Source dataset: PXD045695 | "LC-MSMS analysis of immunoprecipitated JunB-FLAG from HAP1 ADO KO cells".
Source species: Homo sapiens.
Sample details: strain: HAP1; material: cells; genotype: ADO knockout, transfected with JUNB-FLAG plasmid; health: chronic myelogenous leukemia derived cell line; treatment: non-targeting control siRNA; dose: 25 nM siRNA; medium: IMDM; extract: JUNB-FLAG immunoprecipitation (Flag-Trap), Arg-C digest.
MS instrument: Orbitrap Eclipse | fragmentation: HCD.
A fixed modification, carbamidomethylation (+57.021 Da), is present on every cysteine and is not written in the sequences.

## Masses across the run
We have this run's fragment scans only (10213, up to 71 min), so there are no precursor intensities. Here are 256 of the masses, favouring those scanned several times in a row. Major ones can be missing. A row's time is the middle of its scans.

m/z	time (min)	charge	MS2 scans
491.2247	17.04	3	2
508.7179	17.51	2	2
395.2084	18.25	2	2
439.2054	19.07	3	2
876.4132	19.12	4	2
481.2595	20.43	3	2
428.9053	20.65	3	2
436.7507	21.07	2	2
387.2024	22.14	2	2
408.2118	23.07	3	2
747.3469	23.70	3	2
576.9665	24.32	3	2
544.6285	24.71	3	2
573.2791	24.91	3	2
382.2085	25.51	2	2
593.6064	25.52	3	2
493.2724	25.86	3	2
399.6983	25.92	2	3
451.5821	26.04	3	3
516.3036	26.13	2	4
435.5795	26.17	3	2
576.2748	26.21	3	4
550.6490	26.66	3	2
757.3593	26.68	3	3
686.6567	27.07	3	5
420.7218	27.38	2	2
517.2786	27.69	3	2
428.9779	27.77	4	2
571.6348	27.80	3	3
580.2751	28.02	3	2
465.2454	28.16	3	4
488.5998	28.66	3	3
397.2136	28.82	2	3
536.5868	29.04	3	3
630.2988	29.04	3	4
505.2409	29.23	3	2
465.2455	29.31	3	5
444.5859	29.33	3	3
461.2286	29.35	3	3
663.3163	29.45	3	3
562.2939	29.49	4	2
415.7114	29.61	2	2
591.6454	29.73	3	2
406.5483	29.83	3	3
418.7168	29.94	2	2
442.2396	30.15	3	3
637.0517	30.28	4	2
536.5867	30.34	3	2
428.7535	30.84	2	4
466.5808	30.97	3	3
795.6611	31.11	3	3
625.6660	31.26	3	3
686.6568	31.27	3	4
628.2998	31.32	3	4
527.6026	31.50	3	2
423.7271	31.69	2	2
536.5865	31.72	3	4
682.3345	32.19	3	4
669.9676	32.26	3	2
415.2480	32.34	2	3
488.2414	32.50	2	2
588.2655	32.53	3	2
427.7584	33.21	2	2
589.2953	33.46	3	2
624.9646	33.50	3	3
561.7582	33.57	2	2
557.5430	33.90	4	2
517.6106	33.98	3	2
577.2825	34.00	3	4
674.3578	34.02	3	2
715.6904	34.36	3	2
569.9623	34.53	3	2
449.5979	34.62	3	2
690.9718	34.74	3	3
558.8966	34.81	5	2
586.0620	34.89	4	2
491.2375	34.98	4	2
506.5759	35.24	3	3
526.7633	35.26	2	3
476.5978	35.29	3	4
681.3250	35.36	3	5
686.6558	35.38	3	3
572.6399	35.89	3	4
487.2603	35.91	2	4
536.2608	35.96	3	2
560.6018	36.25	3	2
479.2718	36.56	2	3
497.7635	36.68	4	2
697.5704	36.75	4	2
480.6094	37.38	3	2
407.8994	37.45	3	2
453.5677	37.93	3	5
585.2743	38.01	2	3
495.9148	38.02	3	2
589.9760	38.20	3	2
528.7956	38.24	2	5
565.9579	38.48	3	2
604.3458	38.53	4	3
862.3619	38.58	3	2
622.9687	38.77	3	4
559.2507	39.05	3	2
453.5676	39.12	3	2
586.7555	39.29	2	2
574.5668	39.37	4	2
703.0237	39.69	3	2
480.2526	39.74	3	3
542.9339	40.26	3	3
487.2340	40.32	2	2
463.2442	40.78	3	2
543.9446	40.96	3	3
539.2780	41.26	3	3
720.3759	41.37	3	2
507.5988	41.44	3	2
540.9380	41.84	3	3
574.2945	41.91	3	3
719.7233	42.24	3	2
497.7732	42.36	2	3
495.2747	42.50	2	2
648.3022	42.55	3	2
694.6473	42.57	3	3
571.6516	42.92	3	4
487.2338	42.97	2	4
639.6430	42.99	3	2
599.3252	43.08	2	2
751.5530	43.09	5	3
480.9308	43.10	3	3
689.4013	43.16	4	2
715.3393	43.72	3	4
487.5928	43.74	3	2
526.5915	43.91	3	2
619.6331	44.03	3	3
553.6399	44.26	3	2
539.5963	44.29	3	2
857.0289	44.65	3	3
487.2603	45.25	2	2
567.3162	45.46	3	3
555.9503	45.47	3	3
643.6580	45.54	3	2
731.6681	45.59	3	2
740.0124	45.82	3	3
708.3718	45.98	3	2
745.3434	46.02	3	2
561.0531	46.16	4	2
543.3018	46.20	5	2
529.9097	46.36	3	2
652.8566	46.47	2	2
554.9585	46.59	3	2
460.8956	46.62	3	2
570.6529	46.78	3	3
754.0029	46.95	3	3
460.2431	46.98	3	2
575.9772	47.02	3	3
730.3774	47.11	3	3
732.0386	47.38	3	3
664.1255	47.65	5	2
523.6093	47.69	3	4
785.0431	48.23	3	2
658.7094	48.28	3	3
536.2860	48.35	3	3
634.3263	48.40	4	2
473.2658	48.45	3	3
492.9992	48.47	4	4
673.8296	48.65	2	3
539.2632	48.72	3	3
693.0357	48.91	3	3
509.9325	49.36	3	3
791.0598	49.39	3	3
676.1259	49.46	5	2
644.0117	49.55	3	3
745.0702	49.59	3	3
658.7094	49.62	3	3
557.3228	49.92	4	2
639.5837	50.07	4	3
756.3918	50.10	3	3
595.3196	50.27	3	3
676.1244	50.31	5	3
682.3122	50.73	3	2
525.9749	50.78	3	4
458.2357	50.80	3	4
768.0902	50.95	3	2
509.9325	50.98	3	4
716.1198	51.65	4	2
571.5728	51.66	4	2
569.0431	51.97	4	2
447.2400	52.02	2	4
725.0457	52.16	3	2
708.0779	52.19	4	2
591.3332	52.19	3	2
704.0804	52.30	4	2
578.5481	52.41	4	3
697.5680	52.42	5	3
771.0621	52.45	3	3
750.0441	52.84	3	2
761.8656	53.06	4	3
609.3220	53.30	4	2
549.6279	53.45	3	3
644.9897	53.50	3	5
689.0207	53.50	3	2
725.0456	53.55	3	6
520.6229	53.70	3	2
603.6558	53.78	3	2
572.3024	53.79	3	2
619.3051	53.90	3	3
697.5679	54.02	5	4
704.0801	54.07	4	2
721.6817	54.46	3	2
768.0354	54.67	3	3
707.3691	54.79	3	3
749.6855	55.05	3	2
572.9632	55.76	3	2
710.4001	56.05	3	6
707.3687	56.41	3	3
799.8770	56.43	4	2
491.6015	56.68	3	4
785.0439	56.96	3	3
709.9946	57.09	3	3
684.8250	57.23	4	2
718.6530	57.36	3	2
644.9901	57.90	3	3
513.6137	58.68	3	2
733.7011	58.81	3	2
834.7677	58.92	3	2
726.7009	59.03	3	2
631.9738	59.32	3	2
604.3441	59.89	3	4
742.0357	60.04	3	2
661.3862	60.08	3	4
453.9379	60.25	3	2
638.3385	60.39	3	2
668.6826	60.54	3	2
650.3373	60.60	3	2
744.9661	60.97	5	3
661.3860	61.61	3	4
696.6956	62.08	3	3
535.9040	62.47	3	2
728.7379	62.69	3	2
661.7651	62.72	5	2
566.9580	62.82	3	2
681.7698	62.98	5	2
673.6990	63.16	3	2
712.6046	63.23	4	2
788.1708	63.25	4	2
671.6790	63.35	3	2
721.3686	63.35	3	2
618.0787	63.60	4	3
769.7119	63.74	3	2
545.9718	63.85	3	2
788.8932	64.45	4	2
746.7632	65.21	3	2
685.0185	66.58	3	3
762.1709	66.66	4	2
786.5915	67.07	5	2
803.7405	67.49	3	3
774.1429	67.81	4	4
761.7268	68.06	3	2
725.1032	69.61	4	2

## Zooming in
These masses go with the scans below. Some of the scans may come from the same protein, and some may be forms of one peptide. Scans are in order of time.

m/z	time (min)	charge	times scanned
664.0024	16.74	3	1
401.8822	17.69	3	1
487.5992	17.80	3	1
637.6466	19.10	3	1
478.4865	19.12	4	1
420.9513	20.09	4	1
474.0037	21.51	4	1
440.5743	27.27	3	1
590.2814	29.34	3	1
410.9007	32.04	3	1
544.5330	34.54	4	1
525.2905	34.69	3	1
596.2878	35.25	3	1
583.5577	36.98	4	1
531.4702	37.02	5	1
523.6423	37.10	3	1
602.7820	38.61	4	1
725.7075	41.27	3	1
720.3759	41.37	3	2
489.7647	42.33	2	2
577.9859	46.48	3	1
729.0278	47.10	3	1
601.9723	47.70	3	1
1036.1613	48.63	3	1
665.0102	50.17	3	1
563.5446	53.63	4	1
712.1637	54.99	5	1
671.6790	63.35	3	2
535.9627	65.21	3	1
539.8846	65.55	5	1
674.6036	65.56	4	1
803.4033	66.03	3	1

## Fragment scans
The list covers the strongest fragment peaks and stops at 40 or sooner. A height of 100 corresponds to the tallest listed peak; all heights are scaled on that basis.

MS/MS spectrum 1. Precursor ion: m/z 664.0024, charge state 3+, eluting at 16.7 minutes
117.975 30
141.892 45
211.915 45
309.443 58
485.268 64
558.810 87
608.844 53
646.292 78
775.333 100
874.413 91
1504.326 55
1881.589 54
Identified fragments:
646.292  y7
775.333  y8
874.413  y9
485.268  b9 2+
558.810  b10 2+
Best hit: GGMKKKTTHFVEGGDAGNR, low, 60%
Source protein: Large ribosomal subunit protein uL30 (RPL7, P18124), if the peptide is right

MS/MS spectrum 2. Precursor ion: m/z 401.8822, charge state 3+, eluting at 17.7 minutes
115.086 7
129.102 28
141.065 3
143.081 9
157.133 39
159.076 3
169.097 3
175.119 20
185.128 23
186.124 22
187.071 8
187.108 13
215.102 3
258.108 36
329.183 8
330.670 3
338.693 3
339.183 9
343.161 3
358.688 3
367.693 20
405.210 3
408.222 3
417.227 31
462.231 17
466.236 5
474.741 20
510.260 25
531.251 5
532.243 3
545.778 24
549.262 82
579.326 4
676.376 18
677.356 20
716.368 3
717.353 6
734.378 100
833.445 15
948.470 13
Identified fragments:
175.119  y1
405.210  y3
462.231  y4
549.262  y5
677.356  y6
339.183  y6 2+
734.378  y7
367.693  y7 2+
833.445  y8
417.227  y8 2+
948.470  y9
474.741  y9 2+
510.260  y10 2+
545.778  y11 2+
185.128  b2
531.251  y5-H2O
330.670  y6-NH3 2+
716.368  y7-H2O
717.353  y7-NH3
358.688  y7-H2O 2+
408.222  y8-H2O 2+
157.133  a2
115.086  int AA-CO
141.065  int GT-H2O
143.081  int AA
159.076  int GT
186.124  int GK
187.071  int AD
187.108  int DV-CO
215.102  int DV
258.108  int AAD
343.161  int ADVG
Best hit: LAADVGKSGTER, very high, 99%
Source protein: ADP/ATP translocase 3 (SLC25A6, P12236)

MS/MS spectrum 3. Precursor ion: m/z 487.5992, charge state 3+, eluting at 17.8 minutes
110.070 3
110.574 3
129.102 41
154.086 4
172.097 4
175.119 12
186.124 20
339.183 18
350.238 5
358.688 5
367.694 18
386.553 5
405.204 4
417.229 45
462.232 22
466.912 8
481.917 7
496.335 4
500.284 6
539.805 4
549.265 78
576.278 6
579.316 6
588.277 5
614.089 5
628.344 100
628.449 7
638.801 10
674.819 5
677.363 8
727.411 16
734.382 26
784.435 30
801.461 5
Relative to scan 2, the neutral mass is about 257.15 Da heavier. Recurring here: scan 2's y1, y4, y5, y6, y6 2+, y7, y7 2+ and y8 2+.
Identified fragments:
175.119  y1
462.232  y4
549.265  y5
677.363  y6
339.183  y6 2+
734.382  y7
367.694  y7 2+
417.229  y8 2+
186.124  b3 2+
628.344  b6
727.411  b7
784.435  b8
500.284  b10 2+
579.316  b12 2+
358.688  y7-H2O 2+
Best hit: TRLAADVGKSGTER, very high, 99%
Source protein: ADP/ATP translocase 3 (SLC25A6, P12236)

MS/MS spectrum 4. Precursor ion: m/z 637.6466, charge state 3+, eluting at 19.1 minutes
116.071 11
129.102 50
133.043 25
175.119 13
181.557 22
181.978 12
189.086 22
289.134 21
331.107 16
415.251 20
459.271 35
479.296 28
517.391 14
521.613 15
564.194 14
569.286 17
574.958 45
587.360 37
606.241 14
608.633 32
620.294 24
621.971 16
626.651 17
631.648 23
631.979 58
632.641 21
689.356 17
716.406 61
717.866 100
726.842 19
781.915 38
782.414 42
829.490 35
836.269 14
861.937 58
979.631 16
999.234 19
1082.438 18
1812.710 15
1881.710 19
Identified fragments:
175.119  y1
459.271  y4
587.360  y5
716.406  y6
829.490  y7
415.251  y7 2+
479.296  y8 2+
689.356  y11 2+
717.866  y12 2+
781.915  y13 2+
521.613  y13 3+
861.937  y14 2+
574.958  y14 3+
608.633  y15 3+
189.086  b2
1082.438  b9
726.842  b12 2+
331.107  b3-H2O
631.648  precursor-H2O 3+
631.979  precursor-NH3 3+
289.134  int CK
133.043  imm. C(cam)
782.414  y13 2+ isotope
Best hit: STCKGCMEKIEKGQVR, very high, 99%
Source protein: Poly [ADP-ribose] polymerase 1 (PARP1, P09874)

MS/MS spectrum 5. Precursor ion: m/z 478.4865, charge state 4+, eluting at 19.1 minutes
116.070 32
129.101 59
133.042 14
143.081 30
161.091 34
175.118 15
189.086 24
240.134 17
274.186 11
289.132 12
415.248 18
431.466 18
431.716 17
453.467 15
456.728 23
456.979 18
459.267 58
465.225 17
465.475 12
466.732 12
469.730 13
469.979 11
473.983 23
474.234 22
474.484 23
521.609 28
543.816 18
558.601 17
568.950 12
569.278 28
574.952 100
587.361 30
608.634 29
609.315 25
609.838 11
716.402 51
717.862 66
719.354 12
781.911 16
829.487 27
The same neutral mass as scan 4, at another charge and at about the same time. Recurring here: scan 4's y6, y7, y7 2+, y12 2+, y13 2+, y13 3+, y14 3+ and y15 3+.
Identified fragments:
175.118  y1
274.186  y2
459.267  y4
587.361  y5
716.402  y6
829.487  y7
415.248  y7 2+
543.816  y9 2+
717.862  y12 2+
781.911  y13 2+
521.609  y13 3+
574.952  y14 3+
431.466  y14 4+
608.634  y15 3+
456.728  y15 4+
189.086  b2
161.091  a2
473.983  precursor-H2O 4+
289.132  int CK
133.042  imm. C(cam)
431.716  y14 4+ isotope
456.979  y15 4+ isotope
474.234  precursor-H2O 4+ isotope
474.484  precursor-H2O 4+ 2nd isotope
Best hit: STCKGCMEKIEKGQVR, very high, 99%
Source protein: Poly [ADP-ribose] polymerase 1 (PARP1, P09874)

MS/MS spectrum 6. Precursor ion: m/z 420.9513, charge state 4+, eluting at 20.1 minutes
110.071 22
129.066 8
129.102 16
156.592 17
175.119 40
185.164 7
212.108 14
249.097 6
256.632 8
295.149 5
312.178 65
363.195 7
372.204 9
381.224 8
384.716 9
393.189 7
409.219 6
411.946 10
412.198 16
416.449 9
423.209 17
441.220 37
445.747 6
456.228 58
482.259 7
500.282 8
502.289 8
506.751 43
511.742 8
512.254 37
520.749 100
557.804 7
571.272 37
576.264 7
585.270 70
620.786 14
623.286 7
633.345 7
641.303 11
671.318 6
Identified fragments:
175.119  y1
312.178  y2
156.592  y2 2+
441.220  y3
512.254  y4
256.632  y4 2+
641.303  y5
363.195  b5 2+
456.228  b7 2+
520.749  b8 2+
585.270  b9 2+
620.786  b10 2+
295.149  y2-NH3
423.209  y3-H2O
212.108  y3-H2O 2+
623.286  y5-H2O
482.259  b3-NH3
412.198  b6-NH3 2+
511.742  b8-H2O 2+
576.264  b9-H2O 2+
416.449  precursor-H2O 4+
110.071  imm. H
Best hit: RWRPEDAEEAEHR, very high, 99%
Source protein: Histone RNA hairpin-binding protein (SLBP, Q14493)

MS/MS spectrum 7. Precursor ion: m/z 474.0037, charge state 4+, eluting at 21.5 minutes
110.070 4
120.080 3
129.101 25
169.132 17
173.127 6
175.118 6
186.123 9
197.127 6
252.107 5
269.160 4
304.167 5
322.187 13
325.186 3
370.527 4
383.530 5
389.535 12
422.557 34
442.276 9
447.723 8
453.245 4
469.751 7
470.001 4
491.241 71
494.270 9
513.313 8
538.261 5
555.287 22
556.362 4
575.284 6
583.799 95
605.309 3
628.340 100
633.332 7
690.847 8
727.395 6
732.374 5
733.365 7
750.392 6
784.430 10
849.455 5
Compared with scan 3, this peptide measures about 432.21 Da heavier. The peaks in common include scan 3's b3 2+, b6, b8 and y1. Shifted by that mass, divided by the ion's charge: that scan's y6 2+ to 555.287 (y9 2+ here), y7 2+ to 583.799 (y10 2+ here), y8 2+ to 633.332 (y11 2+ here).
Identified fragments:
175.118  y1
322.187  y2
304.167  y4 2+
447.723  y7 2+
491.241  y8 2+
555.287  y9 2+
370.527  y9 3+
583.799  y10 2+
389.535  y10 3+
633.332  y11 2+
422.557  y11 3+
690.847  y12 2+
186.123  b3 2+
442.276  b4
513.313  b5
628.340  b6
784.430  b8
575.284  y10-NH3 2+
469.751  precursor-NH3 4+
120.080  imm. F
470.001  precursor-NH3 4+ isotope
Best hit: TRLAADVGKSGTEREFR, very high, 99%
Source protein: ADP/ATP translocase 3 (SLC25A6, P12236)

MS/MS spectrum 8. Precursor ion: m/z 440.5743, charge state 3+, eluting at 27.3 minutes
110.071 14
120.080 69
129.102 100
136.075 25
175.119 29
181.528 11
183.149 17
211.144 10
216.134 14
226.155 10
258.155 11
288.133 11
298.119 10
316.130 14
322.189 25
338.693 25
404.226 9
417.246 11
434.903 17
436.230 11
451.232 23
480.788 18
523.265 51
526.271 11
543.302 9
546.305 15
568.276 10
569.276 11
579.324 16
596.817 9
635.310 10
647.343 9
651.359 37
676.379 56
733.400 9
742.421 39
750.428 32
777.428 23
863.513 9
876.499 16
Identified fragments:
175.119  y1
322.189  y2
451.232  y3
579.324  y4
676.379  y5
338.693  y5 2+
777.428  y6
876.499  y7
526.271  b4-NH3
434.903  precursor-NH3 3+
120.080  imm. F
Best hit: KEWVTPKEFR, very high, 99%
Source protein: Poly [ADP-ribose] polymerase 1 (PARP1, P09874)

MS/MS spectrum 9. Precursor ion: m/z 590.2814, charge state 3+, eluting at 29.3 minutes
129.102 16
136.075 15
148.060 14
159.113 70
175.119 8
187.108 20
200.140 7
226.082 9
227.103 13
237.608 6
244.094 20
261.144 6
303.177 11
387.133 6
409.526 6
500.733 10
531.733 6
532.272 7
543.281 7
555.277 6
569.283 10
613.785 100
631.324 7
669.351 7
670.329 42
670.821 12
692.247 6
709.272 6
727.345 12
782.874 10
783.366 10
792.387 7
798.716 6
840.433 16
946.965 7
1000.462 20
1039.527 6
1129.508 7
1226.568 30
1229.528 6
Identified fragments:
175.119  y1
303.177  y2
569.283  y4
670.329  y5
840.433  y7
1000.462  y8
500.733  y8 2+
1129.508  y9
1226.568  y10
613.785  y10 2+
727.345  y12 2+
187.108  b2
543.281  b5
782.874  y13-H2O 2+
783.366  y13-NH3 2+
159.113  a2
226.082  int EN-H2O
227.103  int PE
244.094  int EN
387.133  int PEC
Best hit: SVENLPECGITHEQR, very high, 99%
Source protein: Phosphatidylinositol 4-kinase beta (PI4KB, Q9UBF8)

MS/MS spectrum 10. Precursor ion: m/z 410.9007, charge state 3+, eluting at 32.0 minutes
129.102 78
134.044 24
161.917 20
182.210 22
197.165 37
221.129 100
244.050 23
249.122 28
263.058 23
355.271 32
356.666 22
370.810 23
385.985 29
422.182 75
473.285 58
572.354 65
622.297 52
Identified fragments:
134.044  y1
355.271  b3
Best hit: KILLKICGGND, low, 60%
Source protein: Annexin A11 (ANXA11, P50995), if the peptide is right

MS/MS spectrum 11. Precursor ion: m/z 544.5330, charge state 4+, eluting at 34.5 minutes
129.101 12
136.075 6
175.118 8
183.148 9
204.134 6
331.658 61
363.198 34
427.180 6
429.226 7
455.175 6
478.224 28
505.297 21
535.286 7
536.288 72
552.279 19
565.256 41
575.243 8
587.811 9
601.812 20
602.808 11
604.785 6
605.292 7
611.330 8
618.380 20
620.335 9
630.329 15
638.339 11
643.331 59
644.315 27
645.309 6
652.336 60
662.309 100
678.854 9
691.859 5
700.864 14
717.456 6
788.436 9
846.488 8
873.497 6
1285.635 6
Identified fragments:
175.118  y1
363.198  y3
478.224  y4
565.256  y5
662.309  y6
331.658  y6 2+
552.279  b10 2+
601.812  b11 2+
652.336  b12 2+
700.864  b13 2+
643.331  b12-H2O 2+
691.859  b13-H2O 2+
Best hit: SGM[Oxidation]KIGRIEDVTPIPSDSTR, high, 90%
Source protein: Small ribosomal subunit protein uS11 (RPS14, P62263)

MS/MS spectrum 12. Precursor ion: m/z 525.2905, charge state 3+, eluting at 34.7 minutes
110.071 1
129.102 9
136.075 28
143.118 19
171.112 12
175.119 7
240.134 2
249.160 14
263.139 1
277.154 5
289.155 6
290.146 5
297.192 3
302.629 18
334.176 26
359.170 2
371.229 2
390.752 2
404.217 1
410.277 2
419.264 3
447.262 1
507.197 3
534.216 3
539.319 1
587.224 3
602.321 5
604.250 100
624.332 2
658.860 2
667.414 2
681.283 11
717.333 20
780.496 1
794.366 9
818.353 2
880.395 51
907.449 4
Identified fragments:
175.119  y1
290.146  y2
534.216  y4
681.283  y5
794.366  y6
907.449  y7
602.321  y10 2+
658.860  y11 2+
371.229  b3
539.319  b5
667.414  b6
780.496  b7
390.752  b7 2+
240.134  b2-H2O
Best hit: KEIPAKIIFEDDR, high, 90%
Source protein: Adenosine 5'-monophosphoramidase HINT1 (HINT1, P49773)

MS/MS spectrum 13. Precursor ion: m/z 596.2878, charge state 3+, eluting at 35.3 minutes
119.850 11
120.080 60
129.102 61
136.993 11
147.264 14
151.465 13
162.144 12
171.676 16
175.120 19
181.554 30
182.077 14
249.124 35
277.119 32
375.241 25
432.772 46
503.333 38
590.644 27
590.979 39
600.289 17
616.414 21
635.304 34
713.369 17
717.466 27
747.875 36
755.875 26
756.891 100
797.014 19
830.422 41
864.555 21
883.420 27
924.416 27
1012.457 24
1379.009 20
Identified fragments:
175.120  y1
635.304  y5
883.420  y7
1012.457  y8
755.875  y12 2+
277.119  b2
249.124  a2
120.080  imm. F
Best hit: FEELQKETFTTEER, high, 90%
Source protein: 2-oxoadipate dehydrogenase complex component E1 (DHTKD1, Q96HY7)

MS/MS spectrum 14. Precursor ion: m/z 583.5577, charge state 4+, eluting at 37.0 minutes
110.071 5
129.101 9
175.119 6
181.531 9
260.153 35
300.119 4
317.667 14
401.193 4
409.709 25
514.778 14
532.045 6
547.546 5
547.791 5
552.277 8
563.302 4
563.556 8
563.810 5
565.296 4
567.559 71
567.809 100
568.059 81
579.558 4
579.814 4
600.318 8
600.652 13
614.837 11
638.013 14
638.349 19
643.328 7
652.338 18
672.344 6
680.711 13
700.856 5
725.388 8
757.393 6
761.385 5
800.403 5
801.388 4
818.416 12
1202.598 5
Compared with scan 11, this peptide measures about 156.10 Da heavier. Recurring here: scan 11's b10 2+, b12 2+, b13 2+ and y1. Shifted by that mass, divided by the ion's charge: scan 11's y6 to 818.416 (y7 here), y6 2+ to 409.709 (y7 2+ here).
Identified fragments:
175.119  y1
260.153  y4 2+
317.667  y5 2+
818.416  y7
409.709  y7 2+
514.778  y9 2+
565.296  y10 2+
614.837  y11 2+
672.344  y12 2+
600.318  y16 3+
638.013  y17 3+
680.711  y18 3+
547.546  y19 4+
552.277  b10 2+
652.338  b12 2+
700.856  b13 2+
800.403  y7-H2O
801.388  y7-NH3
401.193  y7-NH3 2+
643.328  b12-H2O 2+
567.559  precursor-CH4SO 4+
300.119  int PSD
567.809  precursor-CH4SO 4+ isotope
568.059  precursor-CH4SO 4+ 2nd isotope
600.652  y16 3+ isotope
638.349  y17 3+ isotope
Best hit: SGM[Oxidation]KIGRIEDVTPIPSDSTRR, very high, 99%
Source protein: Small ribosomal subunit protein uS11 (RPS14, P62263)

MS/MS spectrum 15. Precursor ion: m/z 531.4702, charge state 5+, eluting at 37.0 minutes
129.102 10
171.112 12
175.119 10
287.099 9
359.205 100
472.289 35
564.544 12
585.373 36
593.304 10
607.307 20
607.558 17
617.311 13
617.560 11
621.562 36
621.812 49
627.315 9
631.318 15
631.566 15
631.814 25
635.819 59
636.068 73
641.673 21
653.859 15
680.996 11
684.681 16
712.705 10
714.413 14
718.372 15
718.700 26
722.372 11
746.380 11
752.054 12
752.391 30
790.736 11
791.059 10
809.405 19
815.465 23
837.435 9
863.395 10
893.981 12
Identified fragments:
175.119  y1
359.205  y3
472.289  y4
585.373  y5
714.413  y6
815.465  y7
653.859  y11 2+
722.372  y12 2+
641.673  y16 3+
684.681  y17 3+
718.372  y18 3+
752.054  y19 3+
809.405  y21 3+
171.112  b2
287.099  int GGGD
752.391  y19 3+ isotope
Best hit: IGGGDTTEHIQTHFESKTELLPSR, very high, 99%
Source protein: AT-rich interactive domain-containing protein 1A (ARID1A, O14497)

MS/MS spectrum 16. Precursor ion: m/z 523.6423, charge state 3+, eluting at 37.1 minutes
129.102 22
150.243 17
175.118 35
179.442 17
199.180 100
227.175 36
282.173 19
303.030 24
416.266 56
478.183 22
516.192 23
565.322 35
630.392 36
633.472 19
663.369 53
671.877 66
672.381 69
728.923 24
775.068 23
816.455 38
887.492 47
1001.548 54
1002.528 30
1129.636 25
Identified fragments:
175.118  y1
416.266  y3
630.392  y5
816.455  y7
887.492  y8
1001.548  y9
1129.636  y10
565.322  y10 2+
671.877  y12 2+
227.175  b2
663.369  y12-NH3 2+
199.180  a2
672.381  y12 2+ isotope
Best hit: LIVNKNAGETLLQR, very high, 99%
Source protein: BCL-6 corepressor (BCOR, Q6W2J9) (or a close relative)

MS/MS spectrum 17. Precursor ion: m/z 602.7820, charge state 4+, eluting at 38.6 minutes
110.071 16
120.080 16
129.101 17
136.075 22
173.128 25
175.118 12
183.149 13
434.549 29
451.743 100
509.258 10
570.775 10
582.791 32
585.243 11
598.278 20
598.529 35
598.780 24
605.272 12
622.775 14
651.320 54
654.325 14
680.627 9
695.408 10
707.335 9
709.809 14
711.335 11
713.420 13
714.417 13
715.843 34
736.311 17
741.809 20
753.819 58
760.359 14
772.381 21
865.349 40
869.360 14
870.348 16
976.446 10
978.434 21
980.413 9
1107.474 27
Identified fragments:
175.118  y1
451.743  y7 2+
509.258  y8 2+
582.791  y9 2+
651.320  y10 2+
434.549  y10 3+
715.843  y11 2+
772.381  y12 2+
711.335  y17 3+
760.359  y18 3+
605.272  b5
736.311  b6
865.349  b7
978.434  b8
1107.474  b9
622.775  b10 2+
753.819  b12 2+
707.335  y11-NH3 2+
598.278  precursor-H2O 4+
598.529  precursor-NH3 4+
110.071  imm. H
120.080  imm. F
598.780  precursor-NH3 4+ isotope
Best hit: [Acetyl]-SFGRDMELEHFDERDKAQR, very high, 99%
Source protein: Serine/threonine-protein kinase DCLK1 (DCLK1, O15075)

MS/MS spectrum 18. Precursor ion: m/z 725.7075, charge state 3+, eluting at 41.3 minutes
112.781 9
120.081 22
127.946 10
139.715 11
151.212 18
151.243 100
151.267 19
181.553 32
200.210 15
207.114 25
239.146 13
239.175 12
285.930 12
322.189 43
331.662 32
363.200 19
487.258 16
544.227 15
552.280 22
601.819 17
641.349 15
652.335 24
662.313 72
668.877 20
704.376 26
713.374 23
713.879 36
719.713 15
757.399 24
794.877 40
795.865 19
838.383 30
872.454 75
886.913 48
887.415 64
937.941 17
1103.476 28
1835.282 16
The same neutral mass as scan 11, at another charge, but 7 min later. Shared peaks include that scan's b10 2+, b11 2+, b12 2+, y3, y6 and y6 2+.
Identified fragments:
363.200  y3
662.313  y6
331.662  y6 2+
872.454  y8
487.258  y9 2+
552.280  b10 2+
601.819  b11 2+
652.335  b12 2+
757.399  b14 2+
704.376  precursor-CH4SO 3+
719.713  precursor-H2O 3+
Best hit: SGM[Oxidation]KIGRIEDVTPIPSDSTR, high, 90%
Source protein: Small ribosomal subunit protein uS11 (RPS14, P62263)

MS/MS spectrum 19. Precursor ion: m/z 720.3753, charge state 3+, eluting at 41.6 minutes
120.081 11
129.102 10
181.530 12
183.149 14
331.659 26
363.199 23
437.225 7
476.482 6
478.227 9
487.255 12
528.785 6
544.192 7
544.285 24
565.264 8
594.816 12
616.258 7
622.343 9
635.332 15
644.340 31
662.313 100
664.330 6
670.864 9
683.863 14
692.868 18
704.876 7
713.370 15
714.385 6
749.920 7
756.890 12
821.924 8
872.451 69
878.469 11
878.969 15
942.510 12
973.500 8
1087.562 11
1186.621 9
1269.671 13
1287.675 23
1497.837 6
Relative to scan 18, the neutral mass is about 16.00 Da lighter. Recurring here: that scan's y3, y6, y6 2+, y8 and y9 2+. Shifted by that mass, divided by the ion's charge: that scan's b10 2+ to 544.285, b12 2+ to 644.340.
Identified fragments:
363.199  y3
478.227  y4
565.264  y5
662.313  y6
331.659  y6 2+
872.451  y8
973.500  y9
487.255  y9 2+
821.924  y15 2+
878.469  y16 2+
942.510  y17 2+
1087.562  b10
544.285  b10 2+
1186.621  b11
1287.675  b12
644.340  b12 2+
692.868  b13 2+
713.370  b7-NH3
1269.671  b12-H2O
635.332  b12-H2O 2+
683.863  b13-H2O 2+
878.969  y16 2+ isotope
Best hit: SGMKIGRIEDVTPIPSDSTR, very high, 99%
Source protein: Small ribosomal subunit protein uS11 (RPS14, P62263)

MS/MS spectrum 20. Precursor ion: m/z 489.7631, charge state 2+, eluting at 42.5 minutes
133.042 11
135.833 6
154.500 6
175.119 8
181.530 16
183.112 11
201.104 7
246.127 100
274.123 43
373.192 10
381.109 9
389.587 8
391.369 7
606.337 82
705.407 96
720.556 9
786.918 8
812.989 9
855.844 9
Identified fragments:
175.119  y1
606.337  y6
705.407  y7
274.123  b2
373.192  b3
133.042  a1
246.127  a2
Best hit: CLVGFVGAR, high, 90%
Source protein: Protein delta homolog 2 (DLK2, Q6UY11)

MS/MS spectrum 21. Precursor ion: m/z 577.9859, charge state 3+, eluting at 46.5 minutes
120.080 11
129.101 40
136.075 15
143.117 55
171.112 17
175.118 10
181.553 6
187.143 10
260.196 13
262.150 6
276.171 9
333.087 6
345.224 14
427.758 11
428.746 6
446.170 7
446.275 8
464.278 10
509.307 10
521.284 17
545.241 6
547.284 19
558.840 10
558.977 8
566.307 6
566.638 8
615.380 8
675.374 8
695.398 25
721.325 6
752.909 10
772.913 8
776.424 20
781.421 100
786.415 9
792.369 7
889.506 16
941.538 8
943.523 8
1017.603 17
Identified fragments:
175.118  y1
345.224  y3
547.284  y5
675.374  y6
776.424  y7
889.506  y8
1017.603  y9
509.307  y9 2+
558.840  y10 2+
615.380  y11 2+
695.398  y12 2+
752.909  y13 2+
781.421  y14 2+
521.284  y14 3+
558.977  y15 3+
171.112  b2
772.913  y14-NH3 2+
143.117  a2
333.087  int GDC
446.170  int LGDC
Best hit: GLGDCLVKITKSDGIR, very high, 99%
Source protein: ADP/ATP translocase 3 (SLC25A6, P12236)

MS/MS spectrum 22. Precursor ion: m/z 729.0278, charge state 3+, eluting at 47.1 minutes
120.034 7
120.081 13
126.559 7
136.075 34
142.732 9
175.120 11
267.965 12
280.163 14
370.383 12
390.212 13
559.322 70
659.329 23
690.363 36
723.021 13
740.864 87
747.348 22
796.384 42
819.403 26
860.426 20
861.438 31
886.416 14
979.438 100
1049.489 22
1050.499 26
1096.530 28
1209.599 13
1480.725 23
Identified fragments:
175.120  y1
659.329  y6
1209.599  y11
1480.725  y14
740.864  y14 2+
861.438  y16 2+
796.384  y15-NH3 2+
723.021  precursor-H2O 3+
120.081  imm. F
136.075  imm. Y
Best hit: YSNVIQPSSFSKSTPWGGSR, high, 90%
Source protein: Nucleoporin NUP42 (NUP42, O15504)
Likely also present: LNEKNPDVDAICEMPSLSR (3+), giving y5 559.322, y6 690.363, y7 819.403, y8 979.438, b10 1096.530

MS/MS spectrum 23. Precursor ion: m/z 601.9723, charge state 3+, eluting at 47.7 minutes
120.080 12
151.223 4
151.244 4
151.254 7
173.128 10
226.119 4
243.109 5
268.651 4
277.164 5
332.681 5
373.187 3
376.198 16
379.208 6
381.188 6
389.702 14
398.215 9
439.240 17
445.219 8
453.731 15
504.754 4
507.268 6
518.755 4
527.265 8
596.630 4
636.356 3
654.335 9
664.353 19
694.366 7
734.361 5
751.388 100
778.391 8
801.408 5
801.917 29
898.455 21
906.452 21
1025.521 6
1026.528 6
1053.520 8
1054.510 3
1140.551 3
Identified fragments:
379.208  y3
507.268  y4
654.335  y5
751.388  y6
376.198  y6 2+
898.455  y7
1140.551  y9
439.240  b5
268.651  b6 2+
664.353  b7
332.681  b7 2+
778.391  b8
389.702  b8 2+
906.452  b9
453.731  b9 2+
1053.520  b10
527.265  b10 2+
734.361  y6-NH3
381.188  b8-NH3 2+
445.219  b9-NH3 2+
518.755  b10-NH3 2+
636.356  a7
1025.521  a10
226.119  int PQ
243.109  int QN
373.187  int QFP
120.080  imm. F
1026.528  a10 isotope
Best hit: RPAGGPQNQFPFQFGR, very high, 99%
Source protein: AT-rich interactive domain-containing protein 1A (ARID1A, O14497)

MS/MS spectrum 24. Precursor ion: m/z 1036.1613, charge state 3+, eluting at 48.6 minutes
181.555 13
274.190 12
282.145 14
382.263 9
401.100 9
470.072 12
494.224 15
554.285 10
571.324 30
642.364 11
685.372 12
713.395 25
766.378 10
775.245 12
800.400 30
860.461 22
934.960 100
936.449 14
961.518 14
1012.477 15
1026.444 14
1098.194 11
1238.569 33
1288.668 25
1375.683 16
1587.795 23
Identified fragments:
274.190  y2
571.324  y5
642.364  y6
713.395  y7
860.461  y8
961.518  y9
1288.668  y12
1375.683  y13
1587.795  y15
934.960  y18 2+
685.372  b6
800.400  b7
1012.477  b9
1238.569  b11
554.285  b5-H2O
282.145  int PPS
494.224  int PPSPD
Best hit: PMTKNLDPDPEPPSPDSPTETFAAPAEVR, high, 90%
Source protein: Spindlin interactor and repressor of chromatin-binding protein (SPINDOC, Q9BUA3)

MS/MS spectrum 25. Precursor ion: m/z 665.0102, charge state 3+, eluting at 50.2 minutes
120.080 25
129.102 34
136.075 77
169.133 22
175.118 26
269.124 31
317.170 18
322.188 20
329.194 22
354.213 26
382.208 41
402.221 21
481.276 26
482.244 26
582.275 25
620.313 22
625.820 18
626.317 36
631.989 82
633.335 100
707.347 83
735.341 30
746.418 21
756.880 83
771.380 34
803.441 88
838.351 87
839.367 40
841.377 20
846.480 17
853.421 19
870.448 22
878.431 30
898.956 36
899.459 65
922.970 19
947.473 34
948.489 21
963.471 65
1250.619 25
Identified fragments:
175.118  y1
633.335  y6
317.170  y6 2+
746.418  y7
803.441  y8
402.221  y8 2+
963.471  y9
482.244  y9 2+
1250.619  y12
625.820  y12 2+
707.347  y13 2+
756.880  y14 2+
870.448  y16 2+
898.956  y17 2+
947.473  y18 2+
631.989  y18 3+
481.276  b5
899.459  b9-H2O
169.133  a2
269.124  int PGN
382.208  int PGNI
136.075  imm. Y
Best hit: VPGNIVYSSLCGLGSEKGR, very high, 99%
Source protein: BCL-6 corepressor (BCOR, Q6W2J9)

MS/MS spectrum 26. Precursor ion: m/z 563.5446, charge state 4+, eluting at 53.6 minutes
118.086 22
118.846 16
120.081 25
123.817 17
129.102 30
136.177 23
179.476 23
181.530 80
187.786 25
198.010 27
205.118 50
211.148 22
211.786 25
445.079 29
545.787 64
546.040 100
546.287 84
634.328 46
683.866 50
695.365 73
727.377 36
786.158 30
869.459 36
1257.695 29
Identified fragments: none made
Best hit: none found

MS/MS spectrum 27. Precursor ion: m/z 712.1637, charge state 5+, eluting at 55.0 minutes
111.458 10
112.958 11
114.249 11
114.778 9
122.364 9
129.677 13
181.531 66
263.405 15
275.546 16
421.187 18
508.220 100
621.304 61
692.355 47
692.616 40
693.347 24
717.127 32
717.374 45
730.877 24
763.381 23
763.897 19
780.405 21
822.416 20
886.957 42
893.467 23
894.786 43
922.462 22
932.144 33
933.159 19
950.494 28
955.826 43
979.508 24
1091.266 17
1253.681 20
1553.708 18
Identified fragments:
421.187  y3
508.220  y4
621.304  y5
763.381  y7
886.957  b15 2+
922.462  b16 2+
932.144  b25 3+
955.826  b26 3+
979.508  b27 3+
Best hit: LELREENPLNHNVVDASTAHRIDGLAALSMDR, low, 60%
Source protein: BCL-6 corepressor (BCOR, Q6W2J9), if the peptide is right

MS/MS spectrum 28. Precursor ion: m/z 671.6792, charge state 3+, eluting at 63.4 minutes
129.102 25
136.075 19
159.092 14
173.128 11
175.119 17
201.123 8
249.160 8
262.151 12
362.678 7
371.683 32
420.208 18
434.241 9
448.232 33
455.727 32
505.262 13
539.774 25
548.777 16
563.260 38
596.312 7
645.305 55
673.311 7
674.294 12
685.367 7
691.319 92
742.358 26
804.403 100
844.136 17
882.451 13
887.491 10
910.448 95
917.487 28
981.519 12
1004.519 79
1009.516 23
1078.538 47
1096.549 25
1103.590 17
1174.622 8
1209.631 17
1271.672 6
Identified fragments:
175.119  y1
262.151  y2
448.232  y3
563.260  y4
691.319  y5
804.403  y6
917.487  y7
1004.519  y8
1103.590  y9
1174.622  y10
1271.672  y11
645.305  b5
742.358  b6
371.683  b6 2+
420.208  b7 2+
910.448  b8
455.727  b8 2+
1009.516  b9
505.262  b9 2+
1096.549  b10
548.777  b10 2+
1209.631  b11
673.311  y5-H2O
674.294  y5-NH3
362.678  b6-H2O 2+
1078.538  b10-H2O
539.774  b10-H2O 2+
596.312  b11-H2O 2+
882.451  a8
981.519  a9
173.128  int SL-CO
201.123  int SL
159.092  imm. W
Best hit: VRMEEPPAVSLLQDWSR, very high, 99%
Source protein: Spindlin interactor and repressor of chromatin-binding protein (SPINDOC, Q9BUA3)

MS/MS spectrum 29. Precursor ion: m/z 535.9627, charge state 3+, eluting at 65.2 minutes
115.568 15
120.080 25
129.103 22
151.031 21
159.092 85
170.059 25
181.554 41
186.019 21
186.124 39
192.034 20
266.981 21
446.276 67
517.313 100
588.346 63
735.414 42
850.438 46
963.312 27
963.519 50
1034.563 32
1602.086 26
Identified fragments:
446.276  y4
517.313  y5
588.346  y6
735.414  y7
850.438  y8
963.519  y9
1034.563  y10
186.124  int GK
120.080  imm. F
159.092  imm. W
Best hit: WSIGKAIDFAASLAR, very high, 99%
Source protein: AN1-type zinc finger protein 1 (ZFAND1, Q8TCF1)

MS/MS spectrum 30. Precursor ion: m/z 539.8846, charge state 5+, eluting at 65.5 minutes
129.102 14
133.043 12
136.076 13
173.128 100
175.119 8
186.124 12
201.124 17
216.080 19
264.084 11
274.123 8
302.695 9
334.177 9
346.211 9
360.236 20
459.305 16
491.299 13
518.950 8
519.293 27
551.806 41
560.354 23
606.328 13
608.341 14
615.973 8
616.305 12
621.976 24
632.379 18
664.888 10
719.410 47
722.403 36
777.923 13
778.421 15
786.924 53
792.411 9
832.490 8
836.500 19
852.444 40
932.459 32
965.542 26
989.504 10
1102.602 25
Identified fragments:
175.119  y1
360.236  y3
459.305  y4
560.354  y5
836.500  y7
965.542  y8
1102.602  y9
551.806  y9 2+
608.341  y10 2+
664.888  y11 2+
722.403  y12 2+
786.924  y13 2+
852.444  y14 2+
932.459  y15 2+
621.976  y15 3+
201.124  b2
606.328  b6
719.410  b7
832.490  b8
777.923  y13-H2O 2+
173.128  a2
186.124  int GK
274.123  int IC
334.177  int YGI
133.043  imm. C(cam)
136.076  imm. Y
778.421  y13-H2O 2+ isotope
Best hit: SLGKYGIICMEDLIHEIYTVGKR, very high, 99%
Source protein: Large ribosomal subunit protein uL30 (RPL7, P18124)

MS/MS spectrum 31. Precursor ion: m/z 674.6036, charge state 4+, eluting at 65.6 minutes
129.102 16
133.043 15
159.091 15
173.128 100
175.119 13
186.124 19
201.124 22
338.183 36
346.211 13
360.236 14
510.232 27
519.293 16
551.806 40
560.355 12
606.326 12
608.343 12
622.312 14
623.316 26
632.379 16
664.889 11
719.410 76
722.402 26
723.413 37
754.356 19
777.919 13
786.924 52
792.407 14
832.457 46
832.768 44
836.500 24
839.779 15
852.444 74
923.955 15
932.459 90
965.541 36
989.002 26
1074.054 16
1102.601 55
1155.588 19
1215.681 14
Same neutral mass as scan 30, at another charge and at about the same time. The peaks in common include that scan's y9, y9 2+, y10 2+, y11 2+, y12 2+, y13 2+, y14 2+ and y15 2+.
Identified fragments:
175.119  y1
360.236  y3
560.355  y5
723.413  y6
836.500  y7
965.541  y8
1102.601  y9
551.806  y9 2+
1215.681  y10
608.343  y10 2+
664.889  y11 2+
722.402  y12 2+
786.924  y13 2+
852.444  y14 2+
932.459  y15 2+
989.002  y16 2+
1074.054  y18 2+
1155.588  y19 2+
201.124  b2
606.326  b6
719.410  b7
777.919  y13-H2O 2+
923.955  y15-NH3 2+
173.128  a2
186.124  int GK
133.043  imm. C(cam)
Best hit: SLGKYGIICMEDLIHEIYTVGKR, very high, 99%
Source protein: Large ribosomal subunit protein uL30 (RPL7, P18124)

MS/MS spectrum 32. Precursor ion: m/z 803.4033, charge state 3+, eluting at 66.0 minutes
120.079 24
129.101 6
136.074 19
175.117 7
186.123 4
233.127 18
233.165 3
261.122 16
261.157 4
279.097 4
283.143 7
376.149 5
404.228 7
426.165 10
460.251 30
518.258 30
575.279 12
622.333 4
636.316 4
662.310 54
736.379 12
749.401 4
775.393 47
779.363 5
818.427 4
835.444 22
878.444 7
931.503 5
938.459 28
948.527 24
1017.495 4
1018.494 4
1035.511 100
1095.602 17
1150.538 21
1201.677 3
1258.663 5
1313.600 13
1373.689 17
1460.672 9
Identified fragments:
175.117  y1
460.251  y4
575.279  y5
662.310  y6
775.393  y7
938.459  y8
1035.511  y9
518.258  y9 2+
1150.538  y10
1313.600  y11
1460.672  y12
622.333  b6
736.379  b7
835.444  b8
948.527  b9
1095.602  b10
1258.663  b11
1373.689  b12
1017.495  y9-H2O
1018.494  y9-NH3
818.427  b8-NH3
931.503  b9-NH3
233.127  int PY-CO
261.122  int PY
279.097  int YD
376.149  int YDP
404.228  int KAFG
426.165  int FYD
120.079  imm. F
136.074  imm. Y
Best hit: AKAFGFNVLFYDPYLSDGVER, very high, 99%
Source protein: C-terminal-binding protein 1 (CTBP1, Q13363)

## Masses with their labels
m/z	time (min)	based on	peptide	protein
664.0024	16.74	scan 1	GGMKKKTTHFVEGGDAGNR (uncertain)	RPL7, if the peptide is right
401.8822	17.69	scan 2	LAADVGKSGTER	SLC25A6
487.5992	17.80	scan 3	TRLAADVGKSGTER	SLC25A6
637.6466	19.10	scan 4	STCKGCMEKIEKGQVR	PARP1
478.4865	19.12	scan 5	STCKGCMEKIEKGQVR	PARP1
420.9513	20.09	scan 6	RWRPEDAEEAEHR	SLBP
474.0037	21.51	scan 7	TRLAADVGKSGTEREFR	SLC25A6
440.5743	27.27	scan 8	KEWVTPKEFR	PARP1
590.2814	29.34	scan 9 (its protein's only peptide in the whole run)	SVENLPECGITHEQR	PI4KB (rests on one peptide)
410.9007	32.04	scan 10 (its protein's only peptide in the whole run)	KILLKICGGND (uncertain)	ANXA11, if the peptide is right (rests on one peptide)
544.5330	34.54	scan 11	SGM[Oxidation]KIGRIEDVTPIPSDSTR	RPS14
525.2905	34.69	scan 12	KEIPAKIIFEDDR	HINT1
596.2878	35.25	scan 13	FEELQKETFTTEER	DHTKD1
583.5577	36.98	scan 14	SGM[Oxidation]KIGRIEDVTPIPSDSTRR	RPS14
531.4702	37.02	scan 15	IGGGDTTEHIQTHFESKTELLPSR	ARID1A
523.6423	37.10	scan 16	LIVNKNAGETLLQR	BCOR (or a close relative)
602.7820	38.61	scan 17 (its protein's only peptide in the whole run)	[Acetyl]-SFGRDMELEHFDERDKAQR	DCLK1 (rests on one peptide)
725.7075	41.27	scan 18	SGM[Oxidation]KIGRIEDVTPIPSDSTR	RPS14
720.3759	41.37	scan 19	SGMKIGRIEDVTPIPSDSTR	RPS14
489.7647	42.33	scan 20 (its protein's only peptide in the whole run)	CLVGFVGAR	DLK2 (rests on one peptide)
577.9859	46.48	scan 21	GLGDCLVKITKSDGIR	SLC25A6
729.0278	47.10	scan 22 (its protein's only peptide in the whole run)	YSNVIQPSSFSKSTPWGGSR	NUP42 (rests on one peptide)
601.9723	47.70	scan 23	RPAGGPQNQFPFQFGR	ARID1A
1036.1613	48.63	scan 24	PMTKNLDPDPEPPSPDSPTETFAAPAEVR	SPINDOC
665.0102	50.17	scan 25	VPGNIVYSSLCGLGSEKGR	BCOR
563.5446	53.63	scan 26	unknown	-
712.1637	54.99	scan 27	LELREENPLNHNVVDASTAHRIDGLAALSMDR (uncertain)	BCOR, if the peptide is right
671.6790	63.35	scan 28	VRMEEPPAVSLLQDWSR	SPINDOC
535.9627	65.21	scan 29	WSIGKAIDFAASLAR	ZFAND1
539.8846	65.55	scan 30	SLGKYGIICMEDLIHEIYTVGKR	RPL7
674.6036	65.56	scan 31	SLGKYGIICMEDLIHEIYTVGKR	RPL7
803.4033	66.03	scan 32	AKAFGFNVLFYDPYLSDGVER	CTBP1

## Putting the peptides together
- Scans 2, 3, 7 and 21: 4 peptides of ADP/ATP translocase 3 (SLC25A6, P12236). These scans cover residues 139-171 of its 298 residues.
- Scans 4, 5 and 8: 2 peptides of Poly [ADP-ribose] polymerase 1 (PARP1, P09874). These scans cover residues 123-138 and 331-340 of its 1014 residues.
- Scans 11, 14, 18 and 19: 2 peptides of Small ribosomal subunit protein uS11 (RPS14, P62263). These scans cover residues 122-142 of its 151 residues.
- Scans 15 and 23: 2 peptides of AT-rich interactive domain-containing protein 1A (ARID1A, O14497). These scans cover residues 1446-1461 and 1846-1869 of its 2285 residues.
- Scans 16 and 25: 2 peptides of BCL-6 corepressor (BCOR, Q6W2J9). These scans cover residues 84-102 and 1456-1469 of its 1755 residues. 1 of the peptides could also come from a close relative. Scan 27 may belong here too.
- Scans 24 and 28: 2 peptides of Spindlin interactor and repressor of chromatin-binding protein (SPINDOC, Q9BUA3). These scans cover residues 235-263 and 328-344 of its 381 residues.